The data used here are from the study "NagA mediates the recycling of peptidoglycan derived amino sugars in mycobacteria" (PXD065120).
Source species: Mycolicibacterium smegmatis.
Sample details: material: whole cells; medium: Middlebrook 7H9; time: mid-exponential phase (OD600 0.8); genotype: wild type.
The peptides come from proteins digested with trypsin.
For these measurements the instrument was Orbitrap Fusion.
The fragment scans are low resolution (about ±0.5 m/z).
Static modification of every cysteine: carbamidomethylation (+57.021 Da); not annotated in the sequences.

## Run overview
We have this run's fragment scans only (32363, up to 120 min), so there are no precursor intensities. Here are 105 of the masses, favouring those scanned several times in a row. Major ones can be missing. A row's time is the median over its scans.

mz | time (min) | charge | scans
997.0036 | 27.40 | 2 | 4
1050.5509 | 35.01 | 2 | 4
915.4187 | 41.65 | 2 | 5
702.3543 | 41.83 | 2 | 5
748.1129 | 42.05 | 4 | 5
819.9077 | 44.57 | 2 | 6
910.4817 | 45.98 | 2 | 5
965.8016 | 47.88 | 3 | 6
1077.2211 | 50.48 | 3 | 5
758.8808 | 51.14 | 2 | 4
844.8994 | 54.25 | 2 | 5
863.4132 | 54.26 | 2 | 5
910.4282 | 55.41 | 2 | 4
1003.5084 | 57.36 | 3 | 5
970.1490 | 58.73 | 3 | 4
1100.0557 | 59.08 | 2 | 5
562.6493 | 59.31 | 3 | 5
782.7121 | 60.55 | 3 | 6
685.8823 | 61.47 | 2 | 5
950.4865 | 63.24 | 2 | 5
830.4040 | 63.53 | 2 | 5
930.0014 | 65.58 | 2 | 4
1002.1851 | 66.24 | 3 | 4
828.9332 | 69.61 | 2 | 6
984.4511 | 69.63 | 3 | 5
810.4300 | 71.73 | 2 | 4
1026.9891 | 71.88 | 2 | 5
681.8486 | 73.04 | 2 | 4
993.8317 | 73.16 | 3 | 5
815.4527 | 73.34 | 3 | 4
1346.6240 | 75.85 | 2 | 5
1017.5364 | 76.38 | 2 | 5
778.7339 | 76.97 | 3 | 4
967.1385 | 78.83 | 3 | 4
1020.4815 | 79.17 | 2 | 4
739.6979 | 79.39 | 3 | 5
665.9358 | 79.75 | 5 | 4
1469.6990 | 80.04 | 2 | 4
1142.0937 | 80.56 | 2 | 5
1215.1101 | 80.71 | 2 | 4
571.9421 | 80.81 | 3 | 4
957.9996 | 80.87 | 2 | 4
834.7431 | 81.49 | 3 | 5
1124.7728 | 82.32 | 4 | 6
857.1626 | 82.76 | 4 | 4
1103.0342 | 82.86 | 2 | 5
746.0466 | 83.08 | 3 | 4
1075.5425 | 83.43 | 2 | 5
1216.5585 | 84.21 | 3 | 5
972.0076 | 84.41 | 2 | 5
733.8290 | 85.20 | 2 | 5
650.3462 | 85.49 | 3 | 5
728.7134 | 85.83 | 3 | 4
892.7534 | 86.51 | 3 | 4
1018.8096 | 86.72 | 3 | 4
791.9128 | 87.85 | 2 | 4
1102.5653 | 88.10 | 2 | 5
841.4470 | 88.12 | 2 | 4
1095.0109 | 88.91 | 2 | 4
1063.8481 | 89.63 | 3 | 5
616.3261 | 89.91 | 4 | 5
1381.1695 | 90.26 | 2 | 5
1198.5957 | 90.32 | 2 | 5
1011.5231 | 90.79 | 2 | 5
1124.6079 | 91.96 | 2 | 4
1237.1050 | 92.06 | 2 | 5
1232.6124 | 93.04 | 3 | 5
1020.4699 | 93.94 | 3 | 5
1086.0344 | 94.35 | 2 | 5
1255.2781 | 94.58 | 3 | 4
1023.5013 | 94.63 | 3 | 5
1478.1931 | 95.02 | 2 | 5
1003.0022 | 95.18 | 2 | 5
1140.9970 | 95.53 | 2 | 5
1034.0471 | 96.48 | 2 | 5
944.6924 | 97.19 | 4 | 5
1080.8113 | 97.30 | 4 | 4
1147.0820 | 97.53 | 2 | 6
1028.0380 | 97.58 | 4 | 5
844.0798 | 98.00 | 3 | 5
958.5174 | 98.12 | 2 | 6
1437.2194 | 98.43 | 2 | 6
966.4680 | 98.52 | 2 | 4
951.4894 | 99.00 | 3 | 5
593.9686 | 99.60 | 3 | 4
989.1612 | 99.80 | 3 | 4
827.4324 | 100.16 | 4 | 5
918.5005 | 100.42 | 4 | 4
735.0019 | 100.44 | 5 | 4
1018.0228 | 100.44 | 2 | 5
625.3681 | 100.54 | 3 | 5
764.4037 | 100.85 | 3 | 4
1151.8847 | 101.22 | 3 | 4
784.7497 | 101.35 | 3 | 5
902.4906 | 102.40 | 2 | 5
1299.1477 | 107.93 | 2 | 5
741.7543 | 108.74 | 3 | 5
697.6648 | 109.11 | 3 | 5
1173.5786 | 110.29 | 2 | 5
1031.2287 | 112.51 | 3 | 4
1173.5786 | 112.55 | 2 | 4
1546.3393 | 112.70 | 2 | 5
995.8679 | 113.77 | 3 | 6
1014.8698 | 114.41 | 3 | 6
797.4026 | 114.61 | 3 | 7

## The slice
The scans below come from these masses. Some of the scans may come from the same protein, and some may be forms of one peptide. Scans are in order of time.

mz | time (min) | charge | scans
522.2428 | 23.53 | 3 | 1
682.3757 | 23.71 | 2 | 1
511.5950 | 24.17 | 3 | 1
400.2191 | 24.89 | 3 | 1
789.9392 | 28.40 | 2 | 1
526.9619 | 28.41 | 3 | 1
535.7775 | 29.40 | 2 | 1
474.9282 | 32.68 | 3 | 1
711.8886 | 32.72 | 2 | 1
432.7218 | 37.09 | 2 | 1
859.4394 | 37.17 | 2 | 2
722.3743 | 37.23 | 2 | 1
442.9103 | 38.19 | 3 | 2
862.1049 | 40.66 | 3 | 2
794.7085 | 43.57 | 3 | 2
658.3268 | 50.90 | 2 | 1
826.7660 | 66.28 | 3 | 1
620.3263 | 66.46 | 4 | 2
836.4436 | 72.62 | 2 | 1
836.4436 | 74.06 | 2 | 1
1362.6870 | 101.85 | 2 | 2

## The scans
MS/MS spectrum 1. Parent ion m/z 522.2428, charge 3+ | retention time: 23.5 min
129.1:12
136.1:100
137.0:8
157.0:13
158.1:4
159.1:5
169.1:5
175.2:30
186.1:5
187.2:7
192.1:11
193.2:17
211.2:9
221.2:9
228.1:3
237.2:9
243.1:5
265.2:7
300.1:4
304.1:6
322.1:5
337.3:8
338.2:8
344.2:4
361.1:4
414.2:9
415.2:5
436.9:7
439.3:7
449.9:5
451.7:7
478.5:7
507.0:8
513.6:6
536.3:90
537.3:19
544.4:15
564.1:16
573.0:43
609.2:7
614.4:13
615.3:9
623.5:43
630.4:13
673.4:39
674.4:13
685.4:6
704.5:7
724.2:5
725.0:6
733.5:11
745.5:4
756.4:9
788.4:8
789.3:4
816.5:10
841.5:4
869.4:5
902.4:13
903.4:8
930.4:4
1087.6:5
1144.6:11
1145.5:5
Best hit: VGYTGGQNDHPTYR 0.99
Source protein: Peptide methionine sulfoxide reductase MsrA (msrA, A0R6A2)
Identified fragments:
129.1:12 "a2"
136.1:100 "imm Y"
137.0:8 "?"
157.0:13 "b2"
158.1:4 "?"
159.1:5 "?"
169.1:5 "?"
175.2:30 "y1"
186.1:5 "?"
187.2:7 "?"
192.1:11 "?"
193.2:17 "?"
211.2:9 "b4++ or y3-H2O++"
221.2:9 "?"
228.1:3 "?"
237.2:9 "?"
243.1:5 "?"
265.2:7 "?"
300.1:4 "?"
304.1:6 "?"
322.1:5 "?"
337.3:8 "y5++"
338.2:8 "?"
344.2:4 "?"
361.1:4 "?"
414.2:9 "?"
415.2:5 "?"
436.9:7 "?"
439.3:7 "y3"
449.9:5 "?"
451.7:7 "y7++"
478.5:7 "?"
507.0:8 "?"
513.6:6 "?"
536.3:90 "y4"
537.3:19 "y4 isotope"
544.4:15 "y9++"
564.1:16 "b11++ or y10-H2O++"
573.0:43 "y10++"
609.2:7 "?"
614.4:13 "b12++ or y11-H2O++"
615.3:9 "?"
623.5:43 "y11++"
630.4:13 "?"
673.4:39 "y5"
674.4:13 "y5 isotope"
685.4:6 "?"
704.5:7 "?"
724.2:5 "?"
725.0:6 "?"
733.5:11 "y13++"
745.5:4 "?"
756.4:9 "?"
788.4:8 "y6"
789.3:4 "y6 isotope"
816.5:10 "?"
841.5:4 "?"
869.4:5 "?"
902.4:13 "y7"
903.4:8 "y7 isotope"
930.4:4 "?"
1087.6:5 "y9"
1144.6:11 "y10"
1145.5:5 "y10 isotope"

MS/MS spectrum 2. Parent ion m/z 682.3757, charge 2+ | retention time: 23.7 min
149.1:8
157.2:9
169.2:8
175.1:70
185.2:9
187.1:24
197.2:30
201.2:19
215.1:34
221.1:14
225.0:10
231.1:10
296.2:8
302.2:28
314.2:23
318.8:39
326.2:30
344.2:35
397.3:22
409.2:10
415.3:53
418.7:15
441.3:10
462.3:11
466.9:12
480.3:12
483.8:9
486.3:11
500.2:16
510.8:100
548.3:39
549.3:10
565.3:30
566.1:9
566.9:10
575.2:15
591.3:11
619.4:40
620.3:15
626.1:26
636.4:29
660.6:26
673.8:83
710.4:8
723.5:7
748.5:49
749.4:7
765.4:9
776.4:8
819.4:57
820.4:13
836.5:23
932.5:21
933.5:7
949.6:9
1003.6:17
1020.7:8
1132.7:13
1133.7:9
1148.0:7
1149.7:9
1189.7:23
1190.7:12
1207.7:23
Best hit: LTEALAEAPHRR 0.99
Source protein: Propionyl-CoA carboxylase beta chain (MSMEG_4329, A0R0B6)
Identified fragments:
149.1:8 "?"
157.2:9 "y1-H2O"
169.2:8 "?"
175.1:70 "y1"
185.2:9 "?"
187.1:24 "a2"
197.2:30 "b2-H2O"
201.2:19 "?"
215.1:34 "b2"
221.1:14 "?"
225.0:10 "?"
231.1:10 "?"
296.2:8 "?"
302.2:28 "?"
314.2:23 "y2-NH3"
318.8:39 "?"
326.2:30 "b3-H2O"
344.2:35 "b3"
397.3:22 "?"
409.2:10 "?"
415.3:53 "b4"
418.7:15 "y7++"
441.3:10 "?"
462.3:11 "?"
466.9:12 "?"
480.3:12 "?"
483.8:9 "?"
486.3:11 "?"
500.2:16 "a5"
510.8:100 "y9++"
548.3:39 "y4-NH3"
549.3:10 "y4-NH3 isotope"
565.3:30 "y4"
566.1:9 "?"
566.9:10 "?"
575.2:15 "?"
591.3:11 "?"
619.4:40 "y5-NH3"
620.3:15 "y5-NH3 isotope"
626.1:26 "y11++"
636.4:29 "y5"
660.6:26 "?"
673.8:83 "p-H2O++"
710.4:8 "b7-H2O"
723.5:7 "?"
748.5:49 "y6-NH3"
749.4:7 "y6-NH3 isotope"
765.4:9 "y6"
776.4:8 "?"
819.4:57 "y7-NH3"
820.4:13 "y7-NH3 isotope"
836.5:23 "y7"
932.5:21 "y8-NH3"
933.5:7 "y8-NH3 isotope"
949.6:9 "y8"
1003.6:17 "y9-NH3"
1020.7:8 "y9"
1132.7:13 "?"
1133.7:9 "?"
1148.0:7 "?"
1149.7:9 "y10"
1189.7:23 "b11"
1190.7:12 "b11 isotope"
1207.7:23 "?"

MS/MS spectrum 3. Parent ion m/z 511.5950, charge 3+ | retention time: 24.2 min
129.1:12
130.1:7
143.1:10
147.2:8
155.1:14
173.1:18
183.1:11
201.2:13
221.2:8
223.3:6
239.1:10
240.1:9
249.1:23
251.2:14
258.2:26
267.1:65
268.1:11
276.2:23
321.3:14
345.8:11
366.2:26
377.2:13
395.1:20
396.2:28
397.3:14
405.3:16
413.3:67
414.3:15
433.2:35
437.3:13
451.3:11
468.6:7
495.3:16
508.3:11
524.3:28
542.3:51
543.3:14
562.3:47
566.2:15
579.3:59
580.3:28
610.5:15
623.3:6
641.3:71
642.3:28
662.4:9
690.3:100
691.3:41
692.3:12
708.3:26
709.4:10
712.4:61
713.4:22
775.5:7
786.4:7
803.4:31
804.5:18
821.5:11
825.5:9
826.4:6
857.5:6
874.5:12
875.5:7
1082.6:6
Best hit: EALHEQLAVEHEK 0.99
Source protein: Propionyl-CoA carboxylase beta chain (MSMEG_4329, A0R0B6)
Identified fragments:
129.1:12 "y1-H2O"
130.1:7 "?"
143.1:10 "?"
147.2:8 "y1"
155.1:14 "?"
173.1:18 "a2"
183.1:11 "b2-H2O"
201.2:13 "b2"
221.2:8 "?"
223.3:6 "?"
239.1:10 "?"
240.1:9 "?"
249.1:23 "?"
251.2:14 "?"
258.2:26 "y2-H2O"
267.1:65 "?"
268.1:11 "?"
276.2:23 "y2"
321.3:14 "y5++"
345.8:11 "b6-H2O++"
366.2:26 "?"
377.2:13 "?"
395.1:20 "?"
396.2:28 "?"
397.3:14 "?"
405.3:16 "?"
413.3:67 "y3"
414.3:15 "y3 isotope"
433.2:35 "b4-H2O"
437.3:13 "?"
451.3:11 "b4"
468.6:7 "?"
495.3:16 "?"
508.3:11 "?"
524.3:28 "y4-H2O"
542.3:51 "y4"
543.3:14 "y4 isotope"
562.3:47 "b5-H2O"
566.2:15 "?"
579.3:59 "?"
580.3:28 "?"
610.5:15 "y10++"
623.3:6 "y5-H2O"
641.3:71 "y5"
642.3:28 "y5 isotope"
662.4:9 "?"
690.3:100 "b6-H2O"
691.3:41 "b6-H2O isotope"
692.3:12 "?"
708.3:26 "b6"
709.4:10 "b6 isotope"
712.4:61 "y6"
713.4:22 "y6 isotope"
775.5:7 "?"
786.4:7 "?"
803.4:31 "b7-H2O"
804.5:18 "b7-H2O isotope"
821.5:11 "b7"
825.5:9 "y7"
826.4:6 "y7 isotope"
857.5:6 "?"
874.5:12 "b8-H2O"
875.5:7 "?"
1082.6:6 "y9"

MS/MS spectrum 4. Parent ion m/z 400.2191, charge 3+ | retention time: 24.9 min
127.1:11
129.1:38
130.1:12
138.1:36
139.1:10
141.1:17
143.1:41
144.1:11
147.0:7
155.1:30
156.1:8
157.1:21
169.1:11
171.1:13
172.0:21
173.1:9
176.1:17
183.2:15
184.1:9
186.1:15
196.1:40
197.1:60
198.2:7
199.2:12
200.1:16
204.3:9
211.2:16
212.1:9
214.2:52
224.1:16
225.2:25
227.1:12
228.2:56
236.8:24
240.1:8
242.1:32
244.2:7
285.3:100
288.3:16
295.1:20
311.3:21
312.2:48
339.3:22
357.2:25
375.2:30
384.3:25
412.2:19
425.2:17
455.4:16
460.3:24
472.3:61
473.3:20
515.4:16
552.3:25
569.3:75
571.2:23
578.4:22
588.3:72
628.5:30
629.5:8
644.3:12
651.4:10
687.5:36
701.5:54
Best hit: KLAAVEDPAER 0.95
Source protein: Propionyl-CoA carboxylase beta chain (MSMEG_4329, A0R0B6)
Identified fragments:
127.1:11 "?"
129.1:38 "?"
130.1:12 "?"
138.1:36 "?"
139.1:10 "?"
141.1:17 "?"
143.1:41 "?"
144.1:11 "?"
147.0:7 "?"
155.1:30 "?"
156.1:8 "?"
157.1:21 "y1-H2O or b3++"
169.1:11 "?"
171.1:13 "?"
172.0:21 "?"
173.1:9 "?"
176.1:17 "?"
183.2:15 "?"
184.1:9 "?"
186.1:15 "?"
196.1:40 "?"
197.1:60 "?"
198.2:7 "?"
199.2:12 "?"
200.1:16 "?"
204.3:9 "?"
211.2:16 "?"
212.1:9 "?"
214.2:52 "a2"
224.1:16 "b2-H2O"
225.2:25 "b2-NH3"
227.1:12 "?"
228.2:56 "?"
236.8:24 "?"
240.1:8 "?"
242.1:32 "b2 or b5++"
244.2:7 "?"
285.3:100 "a3"
288.3:16 "?"
295.1:20 "?"
311.3:21 "?"
312.2:48 "?"
339.3:22 "?"
357.2:25 "y3-H2O"
375.2:30 "y3"
384.3:25 "b4"
412.2:19 "?"
425.2:17 "?"
455.4:16 "?"
460.3:24 "?"
472.3:61 "y4"
473.3:20 "y4 isotope"
515.4:16 "?"
552.3:25 "?"
569.3:75 "?"
571.2:23 "?"
578.4:22 "?"
588.3:72 "?"
628.5:30 "?"
629.5:8 "?"
644.3:12 "?"
651.4:10 "?"
687.5:36 "?"
701.5:54 "?"

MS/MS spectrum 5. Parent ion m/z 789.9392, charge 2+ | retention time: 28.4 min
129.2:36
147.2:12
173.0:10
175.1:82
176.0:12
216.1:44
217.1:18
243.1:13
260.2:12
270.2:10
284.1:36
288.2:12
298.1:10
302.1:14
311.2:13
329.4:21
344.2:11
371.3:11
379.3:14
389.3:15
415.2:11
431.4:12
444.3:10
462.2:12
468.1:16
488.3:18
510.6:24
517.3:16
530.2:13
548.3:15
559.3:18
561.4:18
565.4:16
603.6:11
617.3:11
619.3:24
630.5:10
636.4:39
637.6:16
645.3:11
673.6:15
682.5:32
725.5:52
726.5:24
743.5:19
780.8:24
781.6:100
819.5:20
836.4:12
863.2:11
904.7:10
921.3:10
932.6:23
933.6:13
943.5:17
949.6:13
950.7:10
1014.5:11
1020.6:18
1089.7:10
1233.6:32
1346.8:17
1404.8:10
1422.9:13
Relative to scan 2, the neutral mass is about 215.13 Da heavier. Recurring here: scan 2's y1, y4, y5, y7, y8 and y9. Moved by the same mass: scan 2's b3 to 559.3 (b5 here), b4 to 630.5 (b6 here), b11 to 1404.8 (b13 here).
Best hit: SKLTEALAEAPHRR 0.99
Source protein: Propionyl-CoA carboxylase beta chain (MSMEG_4329, A0R0B6)
Identified fragments:
129.2:36 "?"
147.2:12 "?"
173.0:10 "?"
175.1:82 "y1"
176.0:12 "?"
216.1:44 "b2"
217.1:18 "?"
243.1:13 "?"
260.2:12 "?"
270.2:10 "?"
284.1:36 "?"
288.2:12 "?"
298.1:10 "?"
302.1:14 "?"
311.2:13 "b3-H2O"
329.4:21 "?"
344.2:11 "?"
371.3:11 "?"
379.3:14 "?"
389.3:15 "?"
415.2:11 "?"
431.4:12 "?"
444.3:10 "?"
462.2:12 "?"
468.1:16 "?"
488.3:18 "?"
510.6:24 "?"
517.3:16 "?"
530.2:13 "?"
548.3:15 "y4-NH3"
559.3:18 "b5"
561.4:18 "?"
565.4:16 "y4"
603.6:11 "?"
617.3:11 "?"
619.3:24 "?"
630.5:10 "b6"
636.4:39 "y5"
637.6:16 "?"
645.3:11 "?"
673.6:15 "?"
682.5:32 "y12++"
725.5:52 "b7-H2O"
726.5:24 "?"
743.5:19 "b7"
780.8:24 "?"
781.6:100 "?"
819.5:20 "?"
836.4:12 "y7"
863.2:11 "?"
904.7:10 "?"
921.3:10 "?"
932.6:23 "?"
933.6:13 "?"
943.5:17 "b9"
949.6:13 "y8"
950.7:10 "?"
1014.5:11 "b10"
1020.6:18 "y9"
1089.7:10 "?"
1233.6:32 "y11-NH3"
1346.8:17 "?"
1404.8:10 "b13"
1422.9:13 "?"

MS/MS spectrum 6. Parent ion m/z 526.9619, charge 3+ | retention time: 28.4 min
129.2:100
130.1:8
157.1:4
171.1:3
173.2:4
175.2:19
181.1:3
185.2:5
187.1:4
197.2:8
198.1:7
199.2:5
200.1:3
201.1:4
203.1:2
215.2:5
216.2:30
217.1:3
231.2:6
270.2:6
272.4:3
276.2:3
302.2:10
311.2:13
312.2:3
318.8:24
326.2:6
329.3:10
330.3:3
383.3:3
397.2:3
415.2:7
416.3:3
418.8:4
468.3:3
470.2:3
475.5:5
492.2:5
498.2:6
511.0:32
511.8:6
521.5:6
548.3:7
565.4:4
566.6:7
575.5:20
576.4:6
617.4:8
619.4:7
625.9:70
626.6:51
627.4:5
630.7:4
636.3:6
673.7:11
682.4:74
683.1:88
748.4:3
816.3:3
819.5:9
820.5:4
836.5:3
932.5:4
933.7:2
Same neutral mass as scan 5, at another charge and at about the same time. Recurring here: scan 5's b2, y1, y4, y5, y7 and y12++.
Best hit: SKLTEALAEAPHRR 0.99
Source protein: Propionyl-CoA carboxylase beta chain (MSMEG_4329, A0R0B6)
Identified fragments:
129.2:100 "?"
130.1:8 "?"
157.1:4 "?"
171.1:3 "?"
173.2:4 "?"
175.2:19 "y1"
181.1:3 "?"
185.2:5 "?"
187.1:4 "?"
197.2:8 "?"
198.1:7 "?"
199.2:5 "?"
200.1:3 "?"
201.1:4 "?"
203.1:2 "?"
215.2:5 "?"
216.2:30 "b2"
217.1:3 "?"
231.2:6 "?"
270.2:6 "?"
272.4:3 "?"
276.2:3 "?"
302.2:10 "?"
311.2:13 "b3-H2O"
312.2:3 "?"
318.8:24 "y5++"
326.2:6 "?"
329.3:10 "b3"
330.3:3 "?"
383.3:3 "?"
397.2:3 "?"
415.2:7 "?"
416.3:3 "?"
418.8:4 "y7++"
468.3:3 "y3"
470.2:3 "?"
475.5:5 "y8++"
492.2:5 "?"
498.2:6 "?"
511.0:32 "y9++"
511.8:6 "?"
521.5:6 "?"
548.3:7 "?"
565.4:4 "y4"
566.6:7 "?"
575.5:20 "y10++"
576.4:6 "?"
617.4:8 "?"
619.4:7 "?"
625.9:70 "y11++"
626.6:51 "?"
627.4:5 "?"
630.7:4 "?"
636.3:6 "y5"
673.7:11 "y12-H2O++"
682.4:74 "y12++"
683.1:88 "?"
748.4:3 "?"
816.3:3 "?"
819.5:9 "y7-NH3"
820.5:4 "y7-NH3 isotope"
836.5:3 "y7"
932.5:4 "?"
933.7:2 "?"

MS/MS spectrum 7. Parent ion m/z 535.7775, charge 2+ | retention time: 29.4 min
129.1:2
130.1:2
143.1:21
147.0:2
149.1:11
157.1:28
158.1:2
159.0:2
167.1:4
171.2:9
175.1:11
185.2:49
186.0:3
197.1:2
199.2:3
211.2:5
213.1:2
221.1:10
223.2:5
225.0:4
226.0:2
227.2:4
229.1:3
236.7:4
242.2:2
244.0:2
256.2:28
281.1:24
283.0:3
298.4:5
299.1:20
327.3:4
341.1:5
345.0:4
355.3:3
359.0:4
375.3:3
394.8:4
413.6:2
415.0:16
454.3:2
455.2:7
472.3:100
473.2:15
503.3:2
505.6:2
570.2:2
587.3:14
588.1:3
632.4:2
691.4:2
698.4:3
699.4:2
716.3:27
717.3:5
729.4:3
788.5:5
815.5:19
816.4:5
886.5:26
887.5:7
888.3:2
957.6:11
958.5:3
Relative to scan 4, this peptide measures about 128.10 Da lighter. Shared peaks include that scan's y3 and y4. Shifted by that mass: scan 4's b4 to 256.2 (b3 here).
Best hit: LAAVEDPAER 0.99
Source protein: Propionyl-CoA carboxylase beta chain (MSMEG_4329, A0R0B6)
Identified fragments:
129.1:2 "?"
130.1:2 "?"
143.1:21 "?"
147.0:2 "?"
149.1:11 "?"
157.1:28 "y1-H2O or a2"
158.1:2 "?"
159.0:2 "?"
167.1:4 "b2-H2O"
171.2:9 "?"
175.1:11 "y1"
185.2:49 "b2"
186.0:3 "?"
197.1:2 "?"
199.2:3 "?"
211.2:5 "?"
213.1:2 "?"
221.1:10 "?"
223.2:5 "?"
225.0:4 "?"
226.0:2 "?"
227.2:4 "?"
229.1:3 "?"
236.7:4 "?"
242.2:2 "?"
244.0:2 "?"
256.2:28 "b3"
281.1:24 "?"
283.0:3 "?"
298.4:5 "?"
299.1:20 "?"
327.3:4 "a4"
341.1:5 "?"
345.0:4 "?"
355.3:3 "b4"
359.0:4 "?"
375.3:3 "y3"
394.8:4 "?"
413.6:2 "?"
415.0:16 "?"
454.3:2 "?"
455.2:7 "y4-NH3"
472.3:100 "y4"
473.2:15 "y4 isotope"
503.3:2 "?"
505.6:2 "?"
570.2:2 "?"
587.3:14 "y5"
588.1:3 "?"
632.4:2 "?"
691.4:2 "?"
698.4:3 "y6-H2O"
699.4:2 "?"
716.3:27 "y6"
717.3:5 "y6 isotope"
729.4:3 "?"
788.5:5 "?"
815.5:19 "y7"
816.4:5 "y7 isotope"
886.5:26 "y8"
887.5:7 "y8 isotope"
888.3:2 "?"
957.6:11 "y9"
958.5:3 "y9 isotope"

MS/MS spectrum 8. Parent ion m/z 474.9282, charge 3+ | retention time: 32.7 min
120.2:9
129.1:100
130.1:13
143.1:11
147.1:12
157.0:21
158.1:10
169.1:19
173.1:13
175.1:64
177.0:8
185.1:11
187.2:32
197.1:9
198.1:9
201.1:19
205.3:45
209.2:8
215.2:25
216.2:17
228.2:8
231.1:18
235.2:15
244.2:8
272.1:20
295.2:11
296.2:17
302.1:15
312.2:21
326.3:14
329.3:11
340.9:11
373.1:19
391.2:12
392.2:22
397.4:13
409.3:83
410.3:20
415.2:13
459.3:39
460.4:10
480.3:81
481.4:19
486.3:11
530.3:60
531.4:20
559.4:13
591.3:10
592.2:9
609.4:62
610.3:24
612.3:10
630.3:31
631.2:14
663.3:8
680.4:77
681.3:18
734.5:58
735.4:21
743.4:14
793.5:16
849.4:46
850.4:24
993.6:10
Against scan 5, the neutral mass is about 156.10 Da lighter. The peaks in common include scan 5's b5, b6, b7 and y1. Shifted by that mass: that scan's y4 to 409.3 (y3 here), y5 to 480.3 (y4 here), y7 to 680.4 (y6 here), y8 to 793.5 (y7 here).
Best hit: SKLTEALAEAPHR 0.98
Source protein: Propionyl-CoA carboxylase beta chain (MSMEG_4329, A0R0B6)
Identified fragments:
120.2:9 "?"
129.1:100 "?"
130.1:13 "?"
143.1:11 "?"
147.1:12 "?"
157.0:21 "?"
158.1:10 "?"
169.1:19 "?"
173.1:13 "?"
175.1:64 "y1"
177.0:8 "?"
185.1:11 "?"
187.2:32 "?"
197.1:9 "?"
198.1:9 "b2-H2O"
201.1:19 "?"
205.3:45 "y3++"
209.2:8 "?"
215.2:25 "?"
216.2:17 "?"
228.2:8 "?"
231.1:18 "?"
235.2:15 "?"
244.2:8 "?"
272.1:20 "?"
295.2:11 "y2-NH3"
296.2:17 "?"
302.1:15 "?"
312.2:21 "y2"
326.3:14 "?"
329.3:11 "b3"
340.9:11 "y6++"
373.1:19 "?"
391.2:12 "y3-H2O"
392.2:22 "?"
397.4:13 "y7++"
409.3:83 "y3"
410.3:20 "y3 isotope"
415.2:13 "?"
459.3:39 "?"
460.4:10 "?"
480.3:81 "y4"
481.4:19 "y4 isotope"
486.3:11 "?"
530.3:60 "?"
531.4:20 "?"
559.4:13 "b5"
591.3:10 "y5-H2O"
592.2:9 "?"
609.4:62 "y5"
610.3:24 "y5 isotope"
612.3:10 "?"
630.3:31 "b6"
631.2:14 "b6 isotope"
663.3:8 "y6-NH3"
680.4:77 "y6"
681.3:18 "y6 isotope"
734.5:58 "?"
735.4:21 "?"
743.4:14 "b7"
793.5:16 "y7"
849.4:46 "?"
850.4:24 "?"
993.6:10 "y9"

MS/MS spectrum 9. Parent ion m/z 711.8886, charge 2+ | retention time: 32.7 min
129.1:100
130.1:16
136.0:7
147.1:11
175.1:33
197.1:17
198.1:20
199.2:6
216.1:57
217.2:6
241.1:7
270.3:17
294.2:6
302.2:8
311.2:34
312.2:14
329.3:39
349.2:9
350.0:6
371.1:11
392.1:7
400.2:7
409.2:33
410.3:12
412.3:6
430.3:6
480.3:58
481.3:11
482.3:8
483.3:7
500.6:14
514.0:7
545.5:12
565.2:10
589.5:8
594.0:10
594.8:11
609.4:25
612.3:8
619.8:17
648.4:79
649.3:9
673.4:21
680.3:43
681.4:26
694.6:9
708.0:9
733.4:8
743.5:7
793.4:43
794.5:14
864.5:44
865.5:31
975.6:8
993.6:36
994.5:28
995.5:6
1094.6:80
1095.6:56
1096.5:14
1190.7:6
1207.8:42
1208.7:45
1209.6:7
The same neutral mass as scan 8, at another charge and at about the same time. Shared peaks include scan 8's b7, y1, y3, y4, y5, y6, y7 and y9.
Best hit: SKLTEALAEAPHR 0.99
Source protein: Propionyl-CoA carboxylase beta chain (MSMEG_4329, A0R0B6)
Identified fragments:
129.1:100 "?"
130.1:16 "?"
136.0:7 "?"
147.1:11 "?"
175.1:33 "y1"
197.1:17 "?"
198.1:20 "b2-H2O"
199.2:6 "?"
216.1:57 "b2"
217.2:6 "?"
241.1:7 "?"
270.3:17 "?"
294.2:6 "y2-H2O"
302.2:8 "?"
311.2:34 "b3-H2O"
312.2:14 "y2 or b3-NH3"
329.3:39 "b3"
349.2:9 "?"
350.0:6 "?"
371.1:11 "?"
392.1:7 "y3-NH3"
400.2:7 "?"
409.2:33 "y3"
410.3:12 "y3 isotope"
412.3:6 "b4-H2O"
430.3:6 "b4"
480.3:58 "y4"
481.3:11 "y4 isotope"
482.3:8 "?"
483.3:7 "?"
500.6:14 "?"
514.0:7 "?"
545.5:12 "?"
565.2:10 "?"
589.5:8 "?"
594.0:10 "?"
594.8:11 "?"
609.4:25 "y5"
612.3:8 "b6-H2O"
619.8:17 "?"
648.4:79 "?"
649.3:9 "?"
673.4:21 "?"
680.3:43 "y6"
681.4:26 "?"
694.6:9 "?"
708.0:9 "?"
733.4:8 "?"
743.5:7 "b7"
793.4:43 "y7"
794.5:14 "y7 isotope"
864.5:44 "y8"
865.5:31 "y8 isotope"
975.6:8 "y9-H2O"
993.6:36 "y9"
994.5:28 "y9 isotope"
995.5:6 "?"
1094.6:80 "y10"
1095.6:56 "y10 isotope"
1096.5:14 "?"
1190.7:6 "y11-NH3"
1207.8:42 "y11"
1208.7:45 "?"
1209.6:7 "?"

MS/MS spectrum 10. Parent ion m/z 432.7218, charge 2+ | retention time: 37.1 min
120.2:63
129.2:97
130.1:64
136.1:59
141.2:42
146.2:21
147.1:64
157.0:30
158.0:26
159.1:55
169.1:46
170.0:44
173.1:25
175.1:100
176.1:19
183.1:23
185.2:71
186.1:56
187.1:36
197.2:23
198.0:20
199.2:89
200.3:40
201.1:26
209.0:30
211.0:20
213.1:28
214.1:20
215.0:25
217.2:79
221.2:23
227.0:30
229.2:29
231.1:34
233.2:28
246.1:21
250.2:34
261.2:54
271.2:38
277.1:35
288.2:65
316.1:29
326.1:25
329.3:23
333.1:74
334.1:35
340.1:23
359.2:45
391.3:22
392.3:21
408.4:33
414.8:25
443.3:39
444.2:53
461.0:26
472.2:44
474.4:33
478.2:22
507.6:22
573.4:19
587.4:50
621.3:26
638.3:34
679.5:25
Best hit: ANFAQWK 0.75
Source protein: Rmt3 (rmt3, Q2YHH8), if the peptide is right
Identified fragments:
120.2:63 "imm F"
129.2:97 "?"
130.1:64 "?"
136.1:59 "?"
141.2:42 "?"
146.2:21 "?"
147.1:64 "y1"
157.0:30 "?"
158.0:26 "?"
159.1:55 "imm W"
169.1:46 "?"
170.0:44 "?"
173.1:25 "?"
175.1:100 "?"
176.1:19 "?"
183.1:23 "?"
185.2:71 "?"
186.1:56 "?"
187.1:36 "?"
197.2:23 "?"
198.0:20 "?"
199.2:89 "?"
200.3:40 "?"
201.1:26 "?"
209.0:30 "?"
211.0:20 "?"
213.1:28 "?"
214.1:20 "?"
215.0:25 "?"
217.2:79 "?"
221.2:23 "?"
227.0:30 "?"
229.2:29 "?"
231.1:34 "?"
233.2:28 "?"
246.1:21 "?"
250.2:34 "?"
261.2:54 "?"
271.2:38 "?"
277.1:35 "?"
288.2:65 "?"
316.1:29 "b3-NH3 or y2-NH3"
326.1:25 "?"
329.3:23 "?"
333.1:74 "y2 or b3"
334.1:35 "?"
340.1:23 "y5++"
359.2:45 "?"
391.3:22 "?"
392.3:21 "?"
408.4:33 "?"
414.8:25 "?"
443.3:39 "?"
444.2:53 "?"
461.0:26 "y3"
472.2:44 "?"
474.4:33 "?"
478.2:22 "?"
507.6:22 "?"
573.4:19 "?"
587.4:50 "?"
621.3:26 "?"
638.3:34 "?"
679.5:25 "y5"

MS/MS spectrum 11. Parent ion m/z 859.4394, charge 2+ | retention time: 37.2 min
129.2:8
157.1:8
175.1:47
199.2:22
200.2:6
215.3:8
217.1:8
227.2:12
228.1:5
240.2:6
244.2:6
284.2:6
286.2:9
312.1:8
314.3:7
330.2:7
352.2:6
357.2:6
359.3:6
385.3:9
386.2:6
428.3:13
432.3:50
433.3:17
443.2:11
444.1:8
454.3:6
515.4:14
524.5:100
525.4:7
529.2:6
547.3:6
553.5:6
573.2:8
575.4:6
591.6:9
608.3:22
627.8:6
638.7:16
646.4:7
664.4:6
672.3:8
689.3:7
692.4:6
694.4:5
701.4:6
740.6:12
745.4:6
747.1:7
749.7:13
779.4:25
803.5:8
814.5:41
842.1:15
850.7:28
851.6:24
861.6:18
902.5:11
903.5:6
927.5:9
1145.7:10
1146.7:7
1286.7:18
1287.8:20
Best hit: LLSEIDQSERDGVTR 0.99
Source protein: 2-amino-4-hydroxy-6-hydroxymethyldihydropteridine diphosphokinase (folK, I7FM76)
Identified fragments:
129.2:8 "?"
157.1:8 "y1-H2O"
175.1:47 "y1"
199.2:22 "a2"
200.2:6 "?"
215.3:8 "?"
217.1:8 "?"
227.2:12 "b2"
228.1:5 "?"
240.2:6 "?"
244.2:6 "?"
284.2:6 "?"
286.2:9 "a3"
312.1:8 "?"
314.3:7 "b3"
330.2:7 "?"
352.2:6 "?"
357.2:6 "y3-H2O"
359.3:6 "?"
385.3:9 "?"
386.2:6 "?"
428.3:13 "?"
432.3:50 "y4"
433.3:17 "y4 isotope"
443.2:11 "b4"
444.1:8 "?"
454.3:6 "?"
515.4:14 "y9-H2O++"
524.5:100 "y9++"
525.4:7 "?"
529.2:6 "y5-H2O"
547.3:6 "y5"
553.5:6 "?"
573.2:8 "?"
575.4:6 "?"
591.6:9 "?"
608.3:22 "?"
627.8:6 "?"
638.7:16 "y11++"
646.4:7 "?"
664.4:6 "?"
672.3:8 "?"
689.3:7 "?"
692.4:6 "?"
694.4:5 "?"
701.4:6 "?"
740.6:12 "?"
745.4:6 "?"
747.1:7 "?"
749.7:13 "?"
779.4:25 "?"
803.5:8 "?"
814.5:41 "?"
842.1:15 "?"
850.7:28 "p-H2O++"
851.6:24 "?"
861.6:18 "?"
902.5:11 "y8-NH3"
903.5:6 "y8-NH3 isotope"
927.5:9 "?"
1145.7:10 "?"
1146.7:7 "?"
1286.7:18 "b11"
1287.8:20 "?"

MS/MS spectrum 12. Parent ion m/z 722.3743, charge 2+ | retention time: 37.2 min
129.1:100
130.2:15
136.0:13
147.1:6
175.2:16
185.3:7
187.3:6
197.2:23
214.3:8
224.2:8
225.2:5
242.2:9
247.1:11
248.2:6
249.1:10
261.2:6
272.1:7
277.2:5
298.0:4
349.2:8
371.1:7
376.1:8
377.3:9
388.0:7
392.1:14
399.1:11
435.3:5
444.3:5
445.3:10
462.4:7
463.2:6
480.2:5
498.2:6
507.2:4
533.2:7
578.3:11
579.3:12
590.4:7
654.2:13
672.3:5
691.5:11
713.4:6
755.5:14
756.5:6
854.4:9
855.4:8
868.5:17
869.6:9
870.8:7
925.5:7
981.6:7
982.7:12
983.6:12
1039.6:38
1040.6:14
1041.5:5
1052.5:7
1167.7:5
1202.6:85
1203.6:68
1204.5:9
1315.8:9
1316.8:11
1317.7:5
Best hit: KIYGGAYIAMNSR 0.99
Source protein: Propionyl-CoA carboxylase beta chain (MSMEG_4329, A0R0B6)
Identified fragments:
129.1:100 "?"
130.2:15 "?"
136.0:13 "imm Y"
147.1:6 "?"
175.2:16 "y1"
185.3:7 "?"
187.3:6 "?"
197.2:23 "?"
214.3:8 "a2"
224.2:8 "b2-H2O"
225.2:5 "?"
242.2:9 "b2"
247.1:11 "?"
248.2:6 "?"
249.1:10 "?"
261.2:6 "?"
272.1:7 "?"
277.2:5 "?"
298.0:4 "?"
349.2:8 "?"
371.1:7 "?"
376.1:8 "y3"
377.3:9 "a3"
388.0:7 "?"
392.1:14 "?"
399.1:11 "?"
435.3:5 "?"
444.3:5 "b4-H2O"
445.3:10 "b4-NH3"
462.4:7 "b4"
463.2:6 "?"
480.2:5 "?"
498.2:6 "?"
507.2:4 "y4"
533.2:7 "?"
578.3:11 "y5"
579.3:12 "?"
590.4:7 "b6"
654.2:13 "?"
672.3:5 "?"
691.5:11 "y6"
713.4:6 "p-H2O++"
755.5:14 "?"
756.5:6 "?"
854.4:9 "y7"
855.4:8 "?"
868.5:17 "?"
869.6:9 "?"
870.8:7 "?"
925.5:7 "y8"
981.6:7 "?"
982.7:12 "y9"
983.6:12 "?"
1039.6:38 "y10"
1040.6:14 "y10 isotope"
1041.5:5 "?"
1052.5:7 "?"
1167.7:5 "?"
1202.6:85 "y11"
1203.6:68 "y11 isotope"
1204.5:9 "?"
1315.8:9 "y12"
1316.8:11 "?"
1317.7:5 "?"

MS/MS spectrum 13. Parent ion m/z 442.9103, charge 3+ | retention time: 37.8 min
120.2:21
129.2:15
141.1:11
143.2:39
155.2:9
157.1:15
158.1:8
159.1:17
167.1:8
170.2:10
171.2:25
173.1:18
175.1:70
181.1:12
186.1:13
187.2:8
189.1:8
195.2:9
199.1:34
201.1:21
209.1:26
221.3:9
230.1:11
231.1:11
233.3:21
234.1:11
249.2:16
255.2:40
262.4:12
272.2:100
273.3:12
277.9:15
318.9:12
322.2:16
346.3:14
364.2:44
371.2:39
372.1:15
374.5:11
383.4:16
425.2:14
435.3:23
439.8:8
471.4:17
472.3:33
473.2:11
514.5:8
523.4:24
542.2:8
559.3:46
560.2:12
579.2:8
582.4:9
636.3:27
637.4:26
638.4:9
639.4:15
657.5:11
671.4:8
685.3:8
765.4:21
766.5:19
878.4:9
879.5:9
Best hit: LLHAFGESTVPR 0.99
Source protein: Propionyl-CoA carboxylase beta chain (MSMEG_4329, A0R0B6)
Identified fragments:
120.2:21 "?"
129.2:15 "?"
141.1:11 "?"
143.2:39 "?"
155.2:9 "?"
157.1:15 "y1-H2O"
158.1:8 "?"
159.1:17 "?"
167.1:8 "?"
170.2:10 "?"
171.2:25 "?"
173.1:18 "?"
175.1:70 "y1"
181.1:12 "?"
186.1:13 "y3++"
187.2:8 "?"
189.1:8 "?"
195.2:9 "?"
199.1:34 "a2"
201.1:21 "?"
209.1:26 "?"
221.3:9 "?"
230.1:11 "?"
231.1:11 "?"
233.3:21 "?"
234.1:11 "?"
249.2:16 "?"
255.2:40 "y2-NH3"
262.4:12 "?"
272.2:100 "y2"
273.3:12 "?"
277.9:15 "?"
318.9:12 "?"
322.2:16 "?"
346.3:14 "?"
364.2:44 "b3"
371.2:39 "y3"
372.1:15 "?"
374.5:11 "?"
383.4:16 "?"
425.2:14 "?"
435.3:23 "b4"
439.8:8 "?"
471.4:17 "?"
472.3:33 "y4"
473.2:11 "y4 isotope"
514.5:8 "?"
523.4:24 "?"
542.2:8 "?"
559.3:46 "y5"
560.2:12 "y5 isotope"
579.2:8 "?"
582.4:9 "b5"
636.3:27 "?"
637.4:26 "?"
638.4:9 "?"
639.4:15 "b6"
657.5:11 "?"
671.4:8 "y6-NH3"
685.3:8 "?"
765.4:21 "?"
766.5:19 "?"
878.4:9 "?"
879.5:9 "?"

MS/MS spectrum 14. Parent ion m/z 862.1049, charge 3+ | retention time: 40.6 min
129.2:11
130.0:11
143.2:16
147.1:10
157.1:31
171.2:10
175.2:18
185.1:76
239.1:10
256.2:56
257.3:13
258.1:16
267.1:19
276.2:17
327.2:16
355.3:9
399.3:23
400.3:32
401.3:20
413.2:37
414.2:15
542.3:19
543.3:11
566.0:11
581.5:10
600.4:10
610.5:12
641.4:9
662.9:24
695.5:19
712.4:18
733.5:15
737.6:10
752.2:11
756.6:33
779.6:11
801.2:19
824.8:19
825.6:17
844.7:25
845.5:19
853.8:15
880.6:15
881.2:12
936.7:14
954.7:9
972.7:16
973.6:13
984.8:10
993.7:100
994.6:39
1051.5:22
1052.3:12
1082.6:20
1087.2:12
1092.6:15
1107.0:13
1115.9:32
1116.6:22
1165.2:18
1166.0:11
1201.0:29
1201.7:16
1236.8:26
Against scan 3, the neutral mass is about 1051.53 Da heavier. The peaks in common include scan 3's y1, y2, y3, y4, y5, y6, y9 and y10++.
Best hit: LAAVEDPAEREALHEQLAVEHEK 0.99
Source protein: Propionyl-CoA carboxylase beta chain (MSMEG_4329, A0R0B6)
Identified fragments:
129.2:11 "?"
130.0:11 "?"
143.2:16 "?"
147.1:10 "y1"
157.1:31 "a2"
171.2:10 "?"
175.2:18 "?"
185.1:76 "b2"
239.1:10 "?"
256.2:56 "b3"
257.3:13 "?"
258.1:16 "y2-H2O"
267.1:19 "?"
276.2:17 "y2"
327.2:16 "a4"
355.3:9 "b4"
399.3:23 "?"
400.3:32 "?"
401.3:20 "?"
413.2:37 "y3"
414.2:15 "?"
542.3:19 "y4"
543.3:11 "?"
566.0:11 "?"
581.5:10 "?"
600.4:10 "?"
610.5:12 "y10++"
641.4:9 "y5"
662.9:24 "?"
695.5:19 "?"
712.4:18 "y6"
733.5:15 "?"
737.6:10 "?"
752.2:11 "b14++"
756.6:33 "?"
779.6:11 "?"
801.2:19 "?"
824.8:19 "?"
825.6:17 "?"
844.7:25 "?"
845.5:19 "?"
853.8:15 "?"
880.6:15 "b16++"
881.2:12 "?"
936.7:14 "?"
954.7:9 "?"
972.7:16 "b18++"
973.6:13 "?"
984.8:10 "?"
993.7:100 "y17++"
994.6:39 "?"
1051.5:22 "?"
1052.3:12 "?"
1082.6:20 "y9"
1087.2:12 "?"
1092.6:15 "?"
1107.0:13 "?"
1115.9:32 "y19++"
1116.6:22 "?"
1165.2:18 "y20++"
1166.0:11 "?"
1201.0:29 "?"
1201.7:16 "?"
1236.8:26 "?"

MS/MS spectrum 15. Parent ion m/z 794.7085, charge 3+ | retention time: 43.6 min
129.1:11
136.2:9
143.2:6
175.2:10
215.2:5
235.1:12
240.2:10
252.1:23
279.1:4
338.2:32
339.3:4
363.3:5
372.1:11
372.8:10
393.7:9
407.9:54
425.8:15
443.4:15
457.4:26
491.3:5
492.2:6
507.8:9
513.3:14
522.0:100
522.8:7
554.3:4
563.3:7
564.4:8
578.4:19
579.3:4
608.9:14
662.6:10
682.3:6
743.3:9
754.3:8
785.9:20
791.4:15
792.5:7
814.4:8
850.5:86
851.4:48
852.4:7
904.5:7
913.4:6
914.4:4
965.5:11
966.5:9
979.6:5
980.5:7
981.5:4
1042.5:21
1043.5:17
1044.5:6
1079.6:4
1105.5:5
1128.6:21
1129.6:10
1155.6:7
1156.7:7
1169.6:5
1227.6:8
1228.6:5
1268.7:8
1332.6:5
Best hit: NHPGHAEAVEIVYDPAQTDYR 0.99
Source protein: Peptide methionine sulfoxide reductase MsrA (msrA, A0R6A2)
Identified fragments:
129.1:11 "?"
136.2:9 "imm Y"
143.2:6 "?"
175.2:10 "y1"
215.2:5 "?"
235.1:12 "b2-NH3"
240.2:10 "?"
252.1:23 "b2"
279.1:4 "?"
338.2:32 "y2"
339.3:4 "?"
363.3:5 "?"
372.1:11 "b7++"
372.8:10 "?"
393.7:9 "?"
407.9:54 "b8++"
425.8:15 "y7++"
443.4:15 "?"
457.4:26 "b9++"
491.3:5 "?"
492.2:6 "?"
507.8:9 "?"
513.3:14 "?"
522.0:100 "b10++"
522.8:7 "?"
554.3:4 "y4"
563.3:7 "?"
564.4:8 "?"
578.4:19 "b11++"
579.3:4 "?"
608.9:14 "?"
662.6:10 "?"
682.3:6 "y5"
743.3:9 "b7"
754.3:8 "?"
785.9:20 "?"
791.4:15 "?"
792.5:7 "?"
814.4:8 "b8"
850.5:86 "y7"
851.4:48 "y7 isotope"
852.4:7 "?"
904.5:7 "?"
913.4:6 "b9"
914.4:4 "b9 isotope"
965.5:11 "y8"
966.5:9 "?"
979.6:5 "?"
980.5:7 "?"
981.5:4 "?"
1042.5:21 "b10"
1043.5:17 "b10 isotope"
1044.5:6 "?"
1079.6:4 "?"
1105.5:5 "?"
1128.6:21 "y9"
1129.6:10 "y9 isotope"
1155.6:7 "b11"
1156.7:7 "?"
1169.6:5 "?"
1227.6:8 "y10"
1228.6:5 "y10 isotope"
1268.7:8 "?"
1332.6:5 "?"

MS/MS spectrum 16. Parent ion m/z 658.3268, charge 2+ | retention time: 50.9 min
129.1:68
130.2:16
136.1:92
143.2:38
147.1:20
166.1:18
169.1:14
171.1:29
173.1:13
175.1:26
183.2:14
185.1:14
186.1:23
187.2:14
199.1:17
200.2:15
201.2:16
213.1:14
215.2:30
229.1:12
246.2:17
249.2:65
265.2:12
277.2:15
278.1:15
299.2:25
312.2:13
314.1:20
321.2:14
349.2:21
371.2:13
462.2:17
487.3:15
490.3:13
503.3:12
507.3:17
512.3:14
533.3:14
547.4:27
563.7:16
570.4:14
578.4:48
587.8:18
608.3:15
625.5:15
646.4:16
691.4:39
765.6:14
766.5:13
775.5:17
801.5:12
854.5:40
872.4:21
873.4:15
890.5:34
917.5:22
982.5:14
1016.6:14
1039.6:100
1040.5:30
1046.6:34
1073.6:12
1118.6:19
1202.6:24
Compared with scan 12, this peptide measures about 128.09 Da lighter. Recurring here: that scan's y1, y4, y5, y6, y7, y9, y10 and y11. Shifted by that mass: scan 12's b6 to 462.2 (b5 here).
Best hit: IYGGAYIAMNSR 0.99
Source protein: Propionyl-CoA carboxylase beta chain (MSMEG_4329, A0R0B6)
Identified fragments:
129.1:68 "?"
130.2:16 "?"
136.1:92 "imm Y"
143.2:38 "?"
147.1:20 "?"
166.1:18 "?"
169.1:14 "?"
171.1:29 "?"
173.1:13 "?"
175.1:26 "y1"
183.2:14 "?"
185.1:14 "?"
186.1:23 "?"
187.2:14 "?"
199.1:17 "?"
200.2:15 "?"
201.2:16 "?"
213.1:14 "?"
215.2:30 "?"
229.1:12 "?"
246.2:17 "?"
249.2:65 "a2"
265.2:12 "?"
277.2:15 "b2"
278.1:15 "?"
299.2:25 "?"
312.2:13 "?"
314.1:20 "?"
321.2:14 "?"
349.2:21 "?"
371.2:13 "?"
462.2:17 "b5"
487.3:15 "?"
490.3:13 "y4-NH3"
503.3:12 "?"
507.3:17 "y4"
512.3:14 "?"
533.3:14 "?"
547.4:27 "?"
563.7:16 "?"
570.4:14 "?"
578.4:48 "y5"
587.8:18 "?"
608.3:15 "?"
625.5:15 "?"
646.4:16 "?"
691.4:39 "y6"
765.6:14 "?"
766.5:13 "?"
775.5:17 "?"
801.5:12 "?"
854.5:40 "y7"
872.4:21 "?"
873.4:15 "?"
890.5:34 "?"
917.5:22 "?"
982.5:14 "y9"
1016.6:14 "?"
1039.6:100 "y10"
1040.5:30 "y10 isotope"
1046.6:34 "?"
1073.6:12 "?"
1118.6:19 "?"
1202.6:24 "y11"

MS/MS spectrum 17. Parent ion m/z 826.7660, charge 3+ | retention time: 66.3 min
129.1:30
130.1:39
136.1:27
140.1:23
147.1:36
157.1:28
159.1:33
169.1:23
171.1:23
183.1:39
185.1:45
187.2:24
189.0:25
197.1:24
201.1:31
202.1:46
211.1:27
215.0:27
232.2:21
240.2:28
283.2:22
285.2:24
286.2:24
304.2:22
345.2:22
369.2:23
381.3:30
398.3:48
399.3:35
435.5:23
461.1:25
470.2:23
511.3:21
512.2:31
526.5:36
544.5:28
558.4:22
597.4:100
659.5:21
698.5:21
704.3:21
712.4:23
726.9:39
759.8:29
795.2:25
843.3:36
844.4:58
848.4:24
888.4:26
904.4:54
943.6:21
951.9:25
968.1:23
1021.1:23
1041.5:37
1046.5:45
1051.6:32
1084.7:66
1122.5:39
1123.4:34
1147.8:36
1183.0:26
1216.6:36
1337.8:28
Best hit: IAGGVDSAIEIGVVDEKIDPSHTR 0.90
Source protein: Propionyl-CoA carboxylase beta chain (MSMEG_4329, A0R0B6)
Identified fragments:
129.1:30 "?"
130.1:39 "?"
136.1:27 "?"
140.1:23 "?"
147.1:36 "?"
157.1:28 "y1-H2O or a2"
159.1:33 "?"
169.1:23 "?"
171.1:23 "?"
183.1:39 "?"
185.1:45 "b2"
187.2:24 "?"
189.0:25 "?"
197.1:24 "?"
201.1:31 "?"
202.1:46 "?"
211.1:27 "?"
215.0:27 "?"
232.2:21 "?"
240.2:28 "?"
283.2:22 "?"
285.2:24 "?"
286.2:24 "?"
304.2:22 "?"
345.2:22 "?"
369.2:23 "?"
381.3:30 "?"
398.3:48 "b5"
399.3:35 "?"
435.5:23 "?"
461.1:25 "?"
470.2:23 "?"
511.3:21 "?"
512.2:31 "?"
526.5:36 "?"
544.5:28 "?"
558.4:22 "?"
597.4:100 "y5"
659.5:21 "?"
698.5:21 "y12++"
704.3:21 "?"
712.4:23 "y6"
726.9:39 "y13++"
759.8:29 "?"
795.2:25 "?"
843.3:36 "?"
844.4:58 "?"
848.4:24 "y15++"
888.4:26 "?"
904.4:54 "y16++"
943.6:21 "?"
951.9:25 "?"
968.1:23 "?"
1021.1:23 "?"
1041.5:37 "y19++"
1046.5:45 "?"
1051.6:32 "?"
1084.7:66 "?"
1122.5:39 "?"
1123.4:34 "?"
1147.8:36 "y22++"
1183.0:26 "y23++"
1216.6:36 "?"
1337.8:28 "?"

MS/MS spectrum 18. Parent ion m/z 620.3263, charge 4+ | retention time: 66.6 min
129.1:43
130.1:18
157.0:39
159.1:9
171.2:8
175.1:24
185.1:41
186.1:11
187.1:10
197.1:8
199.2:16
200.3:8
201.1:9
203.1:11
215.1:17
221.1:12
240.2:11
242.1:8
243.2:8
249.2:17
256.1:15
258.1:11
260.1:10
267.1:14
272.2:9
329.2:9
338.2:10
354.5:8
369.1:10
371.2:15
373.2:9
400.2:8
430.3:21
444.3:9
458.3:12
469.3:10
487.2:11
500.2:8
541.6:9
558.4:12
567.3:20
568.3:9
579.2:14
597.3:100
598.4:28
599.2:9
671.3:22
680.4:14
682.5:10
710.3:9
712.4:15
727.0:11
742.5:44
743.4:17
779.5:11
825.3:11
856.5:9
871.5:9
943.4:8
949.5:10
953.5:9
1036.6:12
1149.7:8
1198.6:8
The same neutral mass as scan 17, at another charge and at about the same time. Shared peaks include that scan's b2, y5, y6 and y13++.
Best hit: IAGGVDSAIEIGVVDEKIDPSHTR 0.99
Source protein: Propionyl-CoA carboxylase beta chain (MSMEG_4329, A0R0B6)
Identified fragments:
129.1:43 "?"
130.1:18 "?"
157.0:39 "a2 or y1-H2O"
159.1:9 "?"
171.2:8 "?"
175.1:24 "y1"
185.1:41 "b2"
186.1:11 "?"
187.1:10 "?"
197.1:8 "?"
199.2:16 "?"
200.3:8 "?"
201.1:9 "?"
203.1:11 "?"
215.1:17 "?"
221.1:12 "?"
240.2:11 "?"
242.1:8 "b3"
243.2:8 "?"
249.2:17 "?"
256.1:15 "?"
258.1:11 "y2-H2O"
260.1:10 "?"
267.1:14 "?"
272.2:9 "?"
329.2:9 "?"
338.2:10 "?"
354.5:8 "?"
369.1:10 "?"
371.2:15 "?"
373.2:9 "?"
400.2:8 "?"
430.3:21 "?"
444.3:9 "?"
458.3:12 "?"
469.3:10 "?"
487.2:11 "?"
500.2:8 "y4"
541.6:9 "?"
558.4:12 "?"
567.3:20 "?"
568.3:9 "?"
579.2:14 "?"
597.3:100 "y5"
598.4:28 "y5 isotope"
599.2:9 "?"
671.3:22 "b8"
680.4:14 "?"
682.5:10 "?"
710.3:9 "?"
712.4:15 "y6"
727.0:11 "y13++"
742.5:44 "?"
743.4:17 "?"
779.5:11 "?"
825.3:11 "y7"
856.5:9 "?"
871.5:9 "?"
943.4:8 "?"
949.5:10 "?"
953.5:9 "y8"
1036.6:12 "?"
1149.7:8 "?"
1198.6:8 "?"

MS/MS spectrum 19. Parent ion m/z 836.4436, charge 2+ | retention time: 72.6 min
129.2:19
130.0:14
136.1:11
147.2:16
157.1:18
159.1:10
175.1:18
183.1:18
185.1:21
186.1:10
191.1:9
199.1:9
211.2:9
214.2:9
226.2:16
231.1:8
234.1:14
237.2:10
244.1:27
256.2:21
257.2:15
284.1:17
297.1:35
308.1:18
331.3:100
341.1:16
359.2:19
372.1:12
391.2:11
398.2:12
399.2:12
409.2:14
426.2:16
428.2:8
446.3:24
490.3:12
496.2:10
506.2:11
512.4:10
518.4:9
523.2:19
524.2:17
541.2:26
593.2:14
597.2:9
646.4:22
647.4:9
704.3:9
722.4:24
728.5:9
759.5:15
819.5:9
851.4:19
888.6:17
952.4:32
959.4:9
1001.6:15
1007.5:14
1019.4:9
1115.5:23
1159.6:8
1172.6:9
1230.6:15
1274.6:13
Best hit: IAGGVDSAIEIGVVDEK 0.90
Source protein: Propionyl-CoA carboxylase beta chain (MSMEG_4329, A0R0B6)
Identified fragments:
129.2:19 "y1-H2O"
130.0:14 "?"
136.1:11 "?"
147.2:16 "y1"
157.1:18 "a2"
159.1:10 "?"
175.1:18 "?"
183.1:18 "?"
185.1:21 "b2"
186.1:10 "?"
191.1:9 "?"
199.1:9 "?"
211.2:9 "?"
214.2:9 "a3"
226.2:16 "?"
231.1:8 "?"
234.1:14 "?"
237.2:10 "?"
244.1:27 "?"
256.2:21 "?"
257.2:15 "?"
284.1:17 "?"
297.1:35 "?"
308.1:18 "?"
331.3:100 "?"
341.1:16 "?"
359.2:19 "?"
372.1:12 "?"
391.2:11 "y3"
398.2:12 "b5"
399.2:12 "?"
409.2:14 "?"
426.2:16 "?"
428.2:8 "?"
446.3:24 "?"
490.3:12 "y4"
496.2:10 "?"
506.2:11 "?"
512.4:10 "?"
518.4:9 "?"
523.2:19 "?"
524.2:17 "?"
541.2:26 "?"
593.2:14 "?"
597.2:9 "?"
646.4:22 "y6"
647.4:9 "y6 isotope"
704.3:9 "?"
722.4:24 "?"
728.5:9 "?"
759.5:15 "y7"
819.5:9 "?"
851.4:19 "?"
888.6:17 "y8"
952.4:32 "?"
959.4:9 "?"
1001.6:15 "y9"
1007.5:14 "?"
1019.4:9 "?"
1115.5:23 "?"
1159.6:8 "y11"
1172.6:9 "?"
1230.6:15 "?"
1274.6:13 "y12"

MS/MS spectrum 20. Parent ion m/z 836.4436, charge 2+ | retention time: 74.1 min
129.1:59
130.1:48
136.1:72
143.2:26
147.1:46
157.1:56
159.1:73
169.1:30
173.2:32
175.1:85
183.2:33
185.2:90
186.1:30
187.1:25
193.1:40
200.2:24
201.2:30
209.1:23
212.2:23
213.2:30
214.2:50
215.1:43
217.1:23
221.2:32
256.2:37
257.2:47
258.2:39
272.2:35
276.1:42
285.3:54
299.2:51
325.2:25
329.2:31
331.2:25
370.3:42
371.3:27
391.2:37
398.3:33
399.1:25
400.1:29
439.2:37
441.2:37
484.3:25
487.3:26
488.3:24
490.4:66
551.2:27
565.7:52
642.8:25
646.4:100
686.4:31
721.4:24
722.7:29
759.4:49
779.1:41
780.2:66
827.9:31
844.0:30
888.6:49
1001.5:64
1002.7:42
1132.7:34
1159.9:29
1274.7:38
The same precursor as scan 19. Shared peaks include scan 19's y1, y3, y4, y6, y7, y8, y9 and y12.
Best hit: IAGGVDSAIEIGVVDEK 0.99
Source protein: Propionyl-CoA carboxylase beta chain (MSMEG_4329, A0R0B6)
Identified fragments:
129.1:59 "y1-H2O"
130.1:48 "?"
136.1:72 "?"
143.2:26 "?"
147.1:46 "y1"
157.1:56 "a2"
159.1:73 "?"
169.1:30 "?"
173.2:32 "?"
175.1:85 "?"
183.2:33 "?"
185.2:90 "b2"
186.1:30 "?"
187.1:25 "?"
193.1:40 "?"
200.2:24 "?"
201.2:30 "?"
209.1:23 "?"
212.2:23 "?"
213.2:30 "?"
214.2:50 "a3"
215.1:43 "?"
217.1:23 "?"
221.2:32 "?"
256.2:37 "?"
257.2:47 "?"
258.2:39 "?"
272.2:35 "?"
276.1:42 "y2"
285.3:54 "?"
299.2:51 "b4"
325.2:25 "?"
329.2:31 "?"
331.2:25 "?"
370.3:42 "?"
371.3:27 "?"
391.2:37 "y3"
398.3:33 "b5"
399.1:25 "?"
400.1:29 "?"
439.2:37 "?"
441.2:37 "?"
484.3:25 "?"
487.3:26 "?"
488.3:24 "?"
490.4:66 "y4"
551.2:27 "?"
565.7:52 "?"
642.8:25 "?"
646.4:100 "y6"
686.4:31 "?"
721.4:24 "?"
722.7:29 "?"
759.4:49 "y7"
779.1:41 "?"
780.2:66 "y16++"
827.9:31 "?"
844.0:30 "?"
888.6:49 "y8"
1001.5:64 "y9"
1002.7:42 "?"
1132.7:34 "?"
1159.9:29 "?"
1274.7:38 "y12"

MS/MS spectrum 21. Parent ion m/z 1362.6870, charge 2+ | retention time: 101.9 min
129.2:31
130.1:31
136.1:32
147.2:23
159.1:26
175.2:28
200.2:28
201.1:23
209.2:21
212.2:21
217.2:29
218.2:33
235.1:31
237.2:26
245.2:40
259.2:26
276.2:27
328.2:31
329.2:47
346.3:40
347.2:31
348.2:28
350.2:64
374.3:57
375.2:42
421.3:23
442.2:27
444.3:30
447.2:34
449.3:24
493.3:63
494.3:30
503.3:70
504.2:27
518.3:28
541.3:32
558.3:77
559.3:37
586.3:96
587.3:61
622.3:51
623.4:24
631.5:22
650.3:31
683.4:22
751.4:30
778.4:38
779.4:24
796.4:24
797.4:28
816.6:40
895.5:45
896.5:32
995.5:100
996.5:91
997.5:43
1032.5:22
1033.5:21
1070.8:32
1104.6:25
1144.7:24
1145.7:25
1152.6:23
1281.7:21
Best hit: AYDVHPLVHALLDEGVPFEEFQAK 0.99
Source protein: Propionyl-CoA carboxylase beta chain (MSMEG_4329, A0R0B6)
Identified fragments:
129.2:31 "y1-H2O"
130.1:31 "?"
136.1:32 "imm Y"
147.2:23 "y1"
159.1:26 "?"
175.2:28 "?"
200.2:28 "y2-H2O"
201.1:23 "?"
209.2:21 "?"
212.2:21 "?"
217.2:29 "b2-H2O"
218.2:33 "y2"
235.1:31 "b2"
237.2:26 "?"
245.2:40 "?"
259.2:26 "?"
276.2:27 "?"
328.2:31 "y3-H2O"
329.2:47 "?"
346.3:40 "y3"
347.2:31 "?"
348.2:28 "?"
350.2:64 "b3"
374.3:57 "?"
375.2:42 "?"
421.3:23 "a4"
442.2:27 "?"
444.3:30 "?"
447.2:34 "?"
449.3:24 "b4"
493.3:63 "y4"
494.3:30 "?"
503.3:70 "?"
504.2:27 "?"
518.3:28 "?"
541.3:32 "?"
558.3:77 "?"
559.3:37 "?"
586.3:96 "b5"
587.3:61 "?"
622.3:51 "y5"
623.4:24 "y5 isotope"
631.5:22 "?"
650.3:31 "?"
683.4:22 "b6"
751.4:30 "y6"
778.4:38 "b7-H2O"
779.4:24 "b7-H2O isotope"
796.4:24 "b7"
797.4:28 "?"
816.6:40 "?"
895.5:45 "b8"
896.5:32 "b8 isotope"
995.5:100 "y8"
996.5:91 "?"
997.5:43 "?"
1032.5:22 "b9"
1033.5:21 "?"
1070.8:32 "?"
1104.6:25 "?"
1144.7:24 "?"
1145.7:25 "?"
1152.6:23 "?"
1281.7:21 "?"

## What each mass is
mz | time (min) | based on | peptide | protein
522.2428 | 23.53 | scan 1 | VGYTGGQNDHPTYR | msrA
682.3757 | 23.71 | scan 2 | LTEALAEAPHRR | Propionyl-CoA carboxylase beta chain (A0R0B6)
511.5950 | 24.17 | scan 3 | EALHEQLAVEHEK | Propionyl-CoA carboxylase beta chain (A0R0B6)
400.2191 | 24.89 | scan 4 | KLAAVEDPAER | Propionyl-CoA carboxylase beta chain (A0R0B6)
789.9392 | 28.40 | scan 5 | SKLTEALAEAPHRR | Propionyl-CoA carboxylase beta chain (A0R0B6)
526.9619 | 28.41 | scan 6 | SKLTEALAEAPHRR | Propionyl-CoA carboxylase beta chain (A0R0B6)
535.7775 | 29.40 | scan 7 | LAAVEDPAER | Propionyl-CoA carboxylase beta chain (A0R0B6)
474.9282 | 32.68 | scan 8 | SKLTEALAEAPHR | Propionyl-CoA carboxylase beta chain (A0R0B6)
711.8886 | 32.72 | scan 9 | SKLTEALAEAPHR | Propionyl-CoA carboxylase beta chain (A0R0B6)
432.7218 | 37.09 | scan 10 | ANFAQWK (uncertain) | rmt3, if the peptide is right
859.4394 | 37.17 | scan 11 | LLSEIDQSERDGVTR | folK
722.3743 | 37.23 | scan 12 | KIYGGAYIAMNSR | Propionyl-CoA carboxylase beta chain (A0R0B6)
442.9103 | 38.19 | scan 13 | LLHAFGESTVPR | Propionyl-CoA carboxylase beta chain (A0R0B6)
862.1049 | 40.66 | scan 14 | LAAVEDPAEREALHEQLAVEHEK | Propionyl-CoA carboxylase beta chain (A0R0B6)
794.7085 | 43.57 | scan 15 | NHPGHAEAVEIVYDPAQTDYR | msrA
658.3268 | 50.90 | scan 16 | IYGGAYIAMNSR | Propionyl-CoA carboxylase beta chain (A0R0B6)
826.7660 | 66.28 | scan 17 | IAGGVDSAIEIGVVDEKIDPSHTR | Propionyl-CoA carboxylase beta chain (A0R0B6)
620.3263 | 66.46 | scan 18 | IAGGVDSAIEIGVVDEKIDPSHTR | Propionyl-CoA carboxylase beta chain (A0R0B6)
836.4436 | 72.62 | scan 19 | IAGGVDSAIEIGVVDEK | Propionyl-CoA carboxylase beta chain (A0R0B6)
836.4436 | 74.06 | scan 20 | IAGGVDSAIEIGVVDEK | Propionyl-CoA carboxylase beta chain (A0R0B6)
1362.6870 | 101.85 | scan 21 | AYDVHPLVHALLDEGVPFEEFQAK | Propionyl-CoA carboxylase beta chain (A0R0B6)

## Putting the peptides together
- Scans 1 and 15: 2 peptides of Peptide methionine sulfoxide reductase MsrA (msrA, A0R6A2). These scans cover residues 32-66 of its 171 residues.
- Scans 2, 3, 4, 5, 6, 7, 8, 9, 12, 13, 14, 16, 17, 18, 19, 20 and 21: 13 peptides of Propionyl-CoA carboxylase beta chain (MSMEG_4329, A0R0B6). These scans cover residues 241-264, 344-355, 362-374 and 405-466 of its 474 residues.